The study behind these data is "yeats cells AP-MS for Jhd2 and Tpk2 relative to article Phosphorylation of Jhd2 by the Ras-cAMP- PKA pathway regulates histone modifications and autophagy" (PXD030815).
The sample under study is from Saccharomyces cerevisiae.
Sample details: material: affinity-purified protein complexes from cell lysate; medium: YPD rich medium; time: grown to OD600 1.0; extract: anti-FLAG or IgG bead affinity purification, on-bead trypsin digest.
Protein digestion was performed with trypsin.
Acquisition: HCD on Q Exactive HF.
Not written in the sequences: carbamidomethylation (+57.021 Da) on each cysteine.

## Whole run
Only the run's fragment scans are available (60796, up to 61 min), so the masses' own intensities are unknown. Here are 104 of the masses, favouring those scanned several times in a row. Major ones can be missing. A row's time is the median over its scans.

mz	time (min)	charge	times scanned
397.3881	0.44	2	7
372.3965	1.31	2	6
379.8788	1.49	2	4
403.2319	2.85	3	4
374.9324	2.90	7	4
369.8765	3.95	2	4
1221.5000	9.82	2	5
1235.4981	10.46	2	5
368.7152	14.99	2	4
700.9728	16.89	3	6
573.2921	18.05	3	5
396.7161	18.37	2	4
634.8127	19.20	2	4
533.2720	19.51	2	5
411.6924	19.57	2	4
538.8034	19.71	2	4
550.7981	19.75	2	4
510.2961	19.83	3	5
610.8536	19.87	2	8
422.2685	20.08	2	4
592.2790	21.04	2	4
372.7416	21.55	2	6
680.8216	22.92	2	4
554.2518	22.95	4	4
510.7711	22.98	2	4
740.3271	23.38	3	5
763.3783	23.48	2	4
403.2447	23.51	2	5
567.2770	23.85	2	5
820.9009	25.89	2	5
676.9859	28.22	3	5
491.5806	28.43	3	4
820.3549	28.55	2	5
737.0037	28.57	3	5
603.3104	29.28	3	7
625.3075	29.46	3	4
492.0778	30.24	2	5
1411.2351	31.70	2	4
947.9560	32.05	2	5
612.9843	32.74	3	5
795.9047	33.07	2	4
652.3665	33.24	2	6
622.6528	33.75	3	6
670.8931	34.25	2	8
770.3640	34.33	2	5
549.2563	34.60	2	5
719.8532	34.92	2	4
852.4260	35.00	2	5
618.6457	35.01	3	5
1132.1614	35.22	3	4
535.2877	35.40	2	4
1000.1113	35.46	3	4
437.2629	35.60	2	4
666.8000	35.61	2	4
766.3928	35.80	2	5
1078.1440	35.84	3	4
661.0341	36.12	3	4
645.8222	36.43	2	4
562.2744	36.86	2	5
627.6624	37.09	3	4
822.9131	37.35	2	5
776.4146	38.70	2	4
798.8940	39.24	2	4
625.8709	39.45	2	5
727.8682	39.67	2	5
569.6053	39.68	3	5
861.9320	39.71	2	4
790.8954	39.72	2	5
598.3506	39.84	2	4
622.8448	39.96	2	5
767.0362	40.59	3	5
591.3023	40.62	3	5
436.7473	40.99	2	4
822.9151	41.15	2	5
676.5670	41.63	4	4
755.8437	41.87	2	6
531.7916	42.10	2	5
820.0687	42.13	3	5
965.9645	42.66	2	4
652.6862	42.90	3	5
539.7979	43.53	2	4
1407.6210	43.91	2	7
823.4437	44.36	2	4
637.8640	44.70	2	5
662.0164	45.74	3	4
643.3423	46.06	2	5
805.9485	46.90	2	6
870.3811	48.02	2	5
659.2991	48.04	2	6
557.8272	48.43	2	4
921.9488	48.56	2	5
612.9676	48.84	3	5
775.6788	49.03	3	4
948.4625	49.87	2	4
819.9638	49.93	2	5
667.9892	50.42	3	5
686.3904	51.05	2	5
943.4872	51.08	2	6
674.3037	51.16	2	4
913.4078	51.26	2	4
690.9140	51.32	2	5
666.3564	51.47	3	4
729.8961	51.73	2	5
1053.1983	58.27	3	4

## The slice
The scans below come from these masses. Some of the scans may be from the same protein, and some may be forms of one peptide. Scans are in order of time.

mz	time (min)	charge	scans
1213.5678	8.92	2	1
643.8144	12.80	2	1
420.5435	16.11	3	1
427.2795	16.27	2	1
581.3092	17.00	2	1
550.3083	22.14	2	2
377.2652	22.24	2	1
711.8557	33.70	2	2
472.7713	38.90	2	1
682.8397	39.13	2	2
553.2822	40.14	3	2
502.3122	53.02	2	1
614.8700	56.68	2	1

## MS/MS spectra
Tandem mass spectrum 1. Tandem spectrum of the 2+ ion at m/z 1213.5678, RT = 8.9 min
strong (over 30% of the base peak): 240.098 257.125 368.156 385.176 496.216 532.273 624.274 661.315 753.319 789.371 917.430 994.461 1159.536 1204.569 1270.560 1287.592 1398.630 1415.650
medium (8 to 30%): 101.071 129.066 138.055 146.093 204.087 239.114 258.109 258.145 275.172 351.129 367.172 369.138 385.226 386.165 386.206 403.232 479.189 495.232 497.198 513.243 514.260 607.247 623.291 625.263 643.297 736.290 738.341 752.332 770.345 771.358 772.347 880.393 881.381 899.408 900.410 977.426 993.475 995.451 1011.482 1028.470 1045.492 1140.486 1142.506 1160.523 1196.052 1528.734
Matched peaks: 101.071 a1, 239.114 b2-H2O, 240.098 b2-NH3, 257.125 b2, 258.109 internal QE, 258.145 y2-NH3, 275.172 y2, 367.172 b3-H2O, 368.156 b3-NH3, 386.165 internal QQE, 386.206 y3-NH3, 403.232 y3, 495.232 b4-H2O, 496.216 b4-NH3, 513.243 b4, 514.260 y4-H2O, 532.273 y4, 623.291 b5-H2O, 624.274 b5-NH3, 643.297 y5-H2O, 661.315 y5, 752.332 b6-H2O, 753.319 b6-NH3, 770.345 b6, 771.358 y6-H2O, 772.347 y6-NH3, 789.371 y6, 880.393 b7-H2O, 881.381 b7-NH3, 900.410 y7-NH3, 917.430 y7, 993.475 b8-H2O, 994.461 b8-NH3, 1011.482 b8, 1028.470 y8-NH3, 1045.492 y8, 1142.506 y9-NH3, 1159.536 y9, 1204.569 prec-H2O^2, 1270.560 y10-NH3, 1287.592 y10, 1398.630 y11-NH3, 1415.650 y11, 1528.734 y12
Top candidate: QQQQQEQLQQNQQQEEQQK - 99%
From: Coenzyme A biosynthesis protein 3 (CAB3, P36076)

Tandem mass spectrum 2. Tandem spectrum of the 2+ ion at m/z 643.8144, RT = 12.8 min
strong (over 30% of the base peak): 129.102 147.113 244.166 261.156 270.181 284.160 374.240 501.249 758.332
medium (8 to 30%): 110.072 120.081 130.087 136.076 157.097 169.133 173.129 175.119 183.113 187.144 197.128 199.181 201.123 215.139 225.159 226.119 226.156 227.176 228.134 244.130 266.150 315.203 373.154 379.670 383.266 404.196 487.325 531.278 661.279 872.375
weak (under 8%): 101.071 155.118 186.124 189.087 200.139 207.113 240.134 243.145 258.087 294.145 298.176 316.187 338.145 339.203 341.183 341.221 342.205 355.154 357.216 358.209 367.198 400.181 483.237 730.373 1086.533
Matched peaks: 129.102 y1-H2O, 130.087 y1-NH3, 147.113 y1, 173.129 a2, 183.113 b2-H2O, 201.123 b2, 284.160 b3-H2O, 379.670 y6^2, 404.196 y3, 483.237 y4-H2O, 501.249 y4, 661.279 y5, 758.332 y6, 872.375 y7
Top candidate: ISTINPCPPCK - 98%

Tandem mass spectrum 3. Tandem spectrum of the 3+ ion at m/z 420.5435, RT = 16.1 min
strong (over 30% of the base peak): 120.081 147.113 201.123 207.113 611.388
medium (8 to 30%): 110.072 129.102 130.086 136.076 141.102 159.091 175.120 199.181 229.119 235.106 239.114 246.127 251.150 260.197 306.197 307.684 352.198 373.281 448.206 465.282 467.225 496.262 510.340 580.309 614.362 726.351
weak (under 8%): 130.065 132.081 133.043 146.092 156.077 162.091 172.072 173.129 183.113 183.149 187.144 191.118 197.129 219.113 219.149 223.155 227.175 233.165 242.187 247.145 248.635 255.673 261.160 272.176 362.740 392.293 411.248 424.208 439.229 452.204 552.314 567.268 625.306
Matched peaks: 110.072 imm H, 120.081 imm F, 159.091 imm W, 175.120 y1, 207.113 a2, 235.106 b2, 248.635 y4^2, 448.206 y7-NH3^2, 496.262 y4, 625.306 y5, 726.351 y6
Top candidate: SFIWTEPHSR - 70%
From: 60S ribosomal export protein NMD3 (NMD3, P38861), if the peptide is right

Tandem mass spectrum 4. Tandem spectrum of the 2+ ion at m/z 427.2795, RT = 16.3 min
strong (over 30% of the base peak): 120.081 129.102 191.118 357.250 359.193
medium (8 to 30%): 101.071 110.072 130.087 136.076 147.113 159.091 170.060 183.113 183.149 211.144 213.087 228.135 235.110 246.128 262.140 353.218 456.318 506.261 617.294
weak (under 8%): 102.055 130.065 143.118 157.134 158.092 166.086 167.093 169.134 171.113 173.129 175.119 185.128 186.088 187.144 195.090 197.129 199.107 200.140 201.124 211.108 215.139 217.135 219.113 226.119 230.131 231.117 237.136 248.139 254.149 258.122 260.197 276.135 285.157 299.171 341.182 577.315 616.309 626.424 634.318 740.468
Matched peaks: 129.102 y1-H2O, 130.087 y1-NH3, 147.113 y1, 200.140 a2, 211.108 b2-NH3, 228.135 b2, 260.197 y2, 285.157 internal NAV, 299.171 b3, 357.250 y3, 456.318 y4, 626.424 y6, 740.468 y7
Top candidate: LNAVVPIK - 99%
From: 60S ribosomal export protein NMD3 (NMD3, P38861)

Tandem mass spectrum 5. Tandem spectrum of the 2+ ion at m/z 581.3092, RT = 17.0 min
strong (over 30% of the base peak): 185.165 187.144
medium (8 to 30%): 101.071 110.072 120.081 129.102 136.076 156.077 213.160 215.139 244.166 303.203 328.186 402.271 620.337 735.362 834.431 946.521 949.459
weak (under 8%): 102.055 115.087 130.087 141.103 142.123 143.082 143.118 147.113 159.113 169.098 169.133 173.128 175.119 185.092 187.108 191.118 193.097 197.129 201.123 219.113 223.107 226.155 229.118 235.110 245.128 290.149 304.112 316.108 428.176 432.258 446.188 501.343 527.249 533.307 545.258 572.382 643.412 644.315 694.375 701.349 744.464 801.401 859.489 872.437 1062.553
Matched peaks: 175.119 y1, 185.165 a2, 213.160 b2, 245.128 y2-NH3, 304.112 internal DST, 328.186 b3, 432.258 y4, 533.307 y5, 620.337 y6, 735.362 y7, 834.431 y8, 949.459 y9, 1062.553 y10
Top candidate: VLDVDSTGISR - 99%
From: 60S ribosomal export protein NMD3 (NMD3, P38861)

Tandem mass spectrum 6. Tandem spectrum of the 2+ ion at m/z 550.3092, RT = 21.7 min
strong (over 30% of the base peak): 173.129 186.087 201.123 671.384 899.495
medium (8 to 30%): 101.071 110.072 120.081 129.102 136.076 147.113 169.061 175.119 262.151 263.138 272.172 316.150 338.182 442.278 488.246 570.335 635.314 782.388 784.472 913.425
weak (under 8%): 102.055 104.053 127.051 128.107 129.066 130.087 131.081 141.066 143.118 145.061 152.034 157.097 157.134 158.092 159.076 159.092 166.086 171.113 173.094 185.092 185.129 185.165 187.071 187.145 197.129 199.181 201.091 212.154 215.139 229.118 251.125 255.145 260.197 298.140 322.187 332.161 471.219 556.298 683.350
Matched peaks: 101.071 imm Q, 143.118 internal GI-CO, 158.092 y1-NH3, 171.113 internal GI, 173.129 a2, 175.119 y1, 186.087 internal QG, 187.145 internal IT-CO, 197.129 internal IT-H2O, 201.123 b2, 215.139 internal IT, 229.118 internal DI, 255.145 y2-NH3, 272.172 y2, 298.140 b3-H2O, 316.150 b3, 442.278 y4, 570.335 y5, 671.384 y6, 784.472 y7, 899.495 y8
Top candidate: TVDITQGIPR - 99%
From: 60S ribosomal export protein NMD3 (NMD3, P38861)

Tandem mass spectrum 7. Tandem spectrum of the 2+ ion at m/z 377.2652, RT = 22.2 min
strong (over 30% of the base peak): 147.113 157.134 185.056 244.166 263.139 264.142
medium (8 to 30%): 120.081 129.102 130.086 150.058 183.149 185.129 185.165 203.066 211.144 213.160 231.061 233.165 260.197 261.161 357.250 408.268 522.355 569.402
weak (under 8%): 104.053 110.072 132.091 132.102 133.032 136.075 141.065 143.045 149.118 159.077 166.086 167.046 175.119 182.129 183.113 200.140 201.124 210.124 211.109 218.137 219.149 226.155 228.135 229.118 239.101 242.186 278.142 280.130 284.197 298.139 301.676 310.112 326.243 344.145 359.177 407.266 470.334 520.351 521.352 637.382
Matched peaks: -
Top candidate: not identified

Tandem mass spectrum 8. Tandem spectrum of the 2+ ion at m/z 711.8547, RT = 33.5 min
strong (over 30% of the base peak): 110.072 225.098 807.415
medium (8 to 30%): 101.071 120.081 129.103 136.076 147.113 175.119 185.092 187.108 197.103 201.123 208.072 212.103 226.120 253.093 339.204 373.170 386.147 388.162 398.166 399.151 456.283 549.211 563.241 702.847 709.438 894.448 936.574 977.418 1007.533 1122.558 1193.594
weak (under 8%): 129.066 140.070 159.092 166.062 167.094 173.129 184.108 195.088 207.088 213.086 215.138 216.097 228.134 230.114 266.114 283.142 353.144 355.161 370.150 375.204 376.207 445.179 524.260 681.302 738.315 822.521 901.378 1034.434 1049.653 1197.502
Matched peaks: 101.071 a1, 136.076 imm Y, 159.092 imm W, 175.119 y1, 212.103 b2-H2O, 213.086 b2-NH3, 230.114 b2, 283.142 b3-H2O, 398.166 b4-H2O, 399.151 b4-NH3, 524.260 y3, 702.847 prec-H2O^2, 807.415 y6, 894.448 y7, 1007.533 y8, 1122.558 y9, 1193.594 y10
Top candidate: QTADLSPSVYWR - 99%
From: 60S ribosomal export protein NMD3 (NMD3, P38861)

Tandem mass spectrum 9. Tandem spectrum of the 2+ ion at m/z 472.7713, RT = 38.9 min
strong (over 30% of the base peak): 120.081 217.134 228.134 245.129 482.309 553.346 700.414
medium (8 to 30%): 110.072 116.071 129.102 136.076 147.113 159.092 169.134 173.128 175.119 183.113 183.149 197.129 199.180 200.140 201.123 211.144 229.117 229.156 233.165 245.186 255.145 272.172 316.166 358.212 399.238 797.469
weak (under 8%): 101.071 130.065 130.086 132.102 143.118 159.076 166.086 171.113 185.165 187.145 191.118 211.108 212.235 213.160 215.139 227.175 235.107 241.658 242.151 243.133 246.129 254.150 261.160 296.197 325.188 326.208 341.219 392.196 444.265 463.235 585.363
Matched peaks: 120.081 imm F, 175.119 y1, 183.149 internal PI-CO, 211.144 internal PI, 217.134 a2, 241.658 y4^2, 245.129 b2, 255.145 y2-NH3, 272.172 y2, 316.166 internal PFA, 392.196 b3, 399.238 y7^2, 463.235 b4, 482.309 y4, 553.346 y5, 700.414 y6, 797.469 y7
Top candidate: FPFAPIPR - 99%
From: Eukaryotic translation initiation factor 3 subunit G (TIF35, Q04067)

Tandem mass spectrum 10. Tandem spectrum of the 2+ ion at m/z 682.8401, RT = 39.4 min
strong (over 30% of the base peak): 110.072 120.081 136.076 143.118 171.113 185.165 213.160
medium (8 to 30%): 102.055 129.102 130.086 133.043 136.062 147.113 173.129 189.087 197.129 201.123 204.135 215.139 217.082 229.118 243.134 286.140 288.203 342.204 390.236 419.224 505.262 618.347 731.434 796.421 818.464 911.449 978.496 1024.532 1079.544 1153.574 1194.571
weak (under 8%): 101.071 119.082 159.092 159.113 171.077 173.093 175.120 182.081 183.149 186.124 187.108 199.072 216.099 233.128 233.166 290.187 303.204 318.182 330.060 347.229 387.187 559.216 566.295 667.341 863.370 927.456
Matched peaks: 129.102 y1-H2O, 130.086 y1-NH3, 133.043 imm C(cam), 143.118 a2, 147.113 y1, 171.113 b2, 186.124 y2-H2O, 187.108 y2-NH3, 204.135 y2, 286.140 b3, 303.204 y3, 387.187 b4, 390.236 y4, 505.262 y5, 618.347 y6, 731.434 y7, 818.464 y8, 978.496 y9, 1079.544 y10, 1194.571 y11
Top candidate: GIDTCSLIDSVGK - 99%
From: Probable electron transfer flavoprotein subunit beta (CIR1, P42940)
Likely interfering peptide: LVEIDSSFQSLK, 2+, precursor 683.37. Ions: 213.160 b2, 342.204 b3, 347.229 y3, 796.421 y7, 911.449 y8, 1024.532 y9, 1153.574 y10

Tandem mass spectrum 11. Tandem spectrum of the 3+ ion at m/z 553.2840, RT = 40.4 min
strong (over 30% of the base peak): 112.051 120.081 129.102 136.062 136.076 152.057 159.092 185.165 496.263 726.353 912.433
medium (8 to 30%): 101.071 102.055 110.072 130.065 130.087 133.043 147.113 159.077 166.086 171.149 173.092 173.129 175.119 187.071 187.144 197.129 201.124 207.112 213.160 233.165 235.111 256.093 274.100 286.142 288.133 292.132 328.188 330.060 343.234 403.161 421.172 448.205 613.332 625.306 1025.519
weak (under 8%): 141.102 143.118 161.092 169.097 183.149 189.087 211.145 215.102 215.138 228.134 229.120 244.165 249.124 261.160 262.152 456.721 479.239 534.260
Matched peaks: 102.055 imm E, 110.072 imm H, 120.081 imm F, 159.077 internal AS, 159.092 imm W, 175.119 y1, 185.165 a2, 187.071 internal DA, 213.160 b2, 215.102 internal VD, 233.165 internal FI-CO, 261.160 internal FI, 262.152 y2, 286.142 internal VDA, 288.133 internal WT, 328.188 b3, 421.172 internal DASF, 448.205 y7-NH3^2, 456.721 y7^2, 479.239 y4-NH3, 496.263 y4, 625.306 y5, 726.353 y6, 912.433 y7, 1025.519 y8
Top candidate: LVDASFIWTEPHSR - 99%
From: 60S ribosomal export protein NMD3 (NMD3, P38861)

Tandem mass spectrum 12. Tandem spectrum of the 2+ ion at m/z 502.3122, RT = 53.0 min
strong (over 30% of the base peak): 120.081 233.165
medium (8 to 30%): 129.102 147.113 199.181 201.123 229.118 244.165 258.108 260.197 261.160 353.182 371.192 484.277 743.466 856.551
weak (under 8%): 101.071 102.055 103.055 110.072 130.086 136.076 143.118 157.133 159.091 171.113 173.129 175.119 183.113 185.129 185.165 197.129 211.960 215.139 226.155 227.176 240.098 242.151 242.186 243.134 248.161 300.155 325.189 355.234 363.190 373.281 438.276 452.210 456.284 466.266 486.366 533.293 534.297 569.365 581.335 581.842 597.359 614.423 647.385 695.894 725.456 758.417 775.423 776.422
Matched peaks: 101.071 imm Q, 102.055 imm E, 120.081 imm F, 129.102 y1-H2O, 130.086 y1-NH3, 147.113 y1, 199.181 internal LI-CO, 215.139 internal LE-CO, 227.176 internal LI, 233.165 a2, 240.098 internal EQ-H2O, 242.151 internal QL, 242.186 y2-H2O, 243.134 internal LE, 258.108 internal EQ, 260.197 y2, 261.160 b2, 353.182 internal LEQ-H2O, 355.234 internal QLI, 371.192 internal LEQ, 373.281 y3, 484.277 internal LEQL, 486.366 y4, 614.423 y5, 725.456 y6-H2O, 743.466 y6, 856.551 y7
Top candidate: FLEQLILK - 99%
From: 60S ribosomal export protein NMD3 (NMD3, P38861)

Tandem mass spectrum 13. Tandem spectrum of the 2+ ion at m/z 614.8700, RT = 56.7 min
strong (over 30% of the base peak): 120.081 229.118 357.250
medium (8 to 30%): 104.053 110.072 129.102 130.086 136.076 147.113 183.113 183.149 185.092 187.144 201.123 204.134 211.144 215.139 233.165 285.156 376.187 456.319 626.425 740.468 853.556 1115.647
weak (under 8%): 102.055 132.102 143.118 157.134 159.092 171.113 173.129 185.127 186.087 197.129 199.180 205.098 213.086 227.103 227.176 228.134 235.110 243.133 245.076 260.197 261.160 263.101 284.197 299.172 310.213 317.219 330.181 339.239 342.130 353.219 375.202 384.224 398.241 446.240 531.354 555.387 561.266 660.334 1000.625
Compared with scan 4, this peptide measures about 375.18 Da heavier. Recurring here: scan 4's y1, y2, y3, y4, y6 and y7.
Matched peaks: 120.081 imm F, 129.102 y1-H2O, 130.086 y1-NH3, 143.118 internal AV-CO, 147.113 y1, 171.113 internal AV, 183.149 internal PI-CO, 186.087 internal NA, 197.129 internal VP, 201.123 a2, 211.144 internal PI, 228.134 internal LN, 229.118 b2, 233.165 internal FL-CO, 235.110 internal DF-CO, 260.197 y2, 261.160 internal FL, 263.101 internal DF, 285.156 internal NAV, 299.172 internal LNA, 310.213 internal VPI, 339.239 y3-H2O, 357.250 y3, 375.202 internal FLN, 376.187 b3, 384.224 internal NAVV, 398.241 internal LNAV, 446.240 internal FLNA, 456.319 y4, 555.387 y5, 626.425 y6, 740.468 y7, 853.556 y8, 1000.625 y9, 1115.647 y10
Top candidate: IDFLNAVVPIK - 99%
From: 60S ribosomal export protein NMD3 (NMD3, P38861)

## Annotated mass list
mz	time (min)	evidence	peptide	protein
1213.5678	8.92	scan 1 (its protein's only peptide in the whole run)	QQQQQEQLQQNQQQEEQQK	CAB3 (rests on one peptide)
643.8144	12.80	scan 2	ISTINPCPPCK	-
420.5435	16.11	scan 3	SFIWTEPHSR (uncertain)	NMD3, if the peptide is right
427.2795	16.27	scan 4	LNAVVPIK	NMD3
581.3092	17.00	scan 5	VLDVDSTGISR	NMD3
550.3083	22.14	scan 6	TVDITQGIPR	NMD3
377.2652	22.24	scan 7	unlabelled	-
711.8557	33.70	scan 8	QTADLSPSVYWR	NMD3
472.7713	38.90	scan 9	FPFAPIPR	TIF35
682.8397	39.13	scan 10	GIDTCSLIDSVGK	CIR1
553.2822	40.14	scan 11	LVDASFIWTEPHSR	NMD3
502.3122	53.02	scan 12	FLEQLILK	NMD3
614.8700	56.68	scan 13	IDFLNAVVPIK	NMD3

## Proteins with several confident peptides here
- Scans 4, 5, 6, 8, 11, 12 and 13: 7 peptides of 60S ribosomal export protein NMD3 (NMD3, P38861). These scans cover residues 42-51, 97-110, 173-180, 211-221, 292-303 and 320-330 of its 518 residues. Scan 3 may belong here too.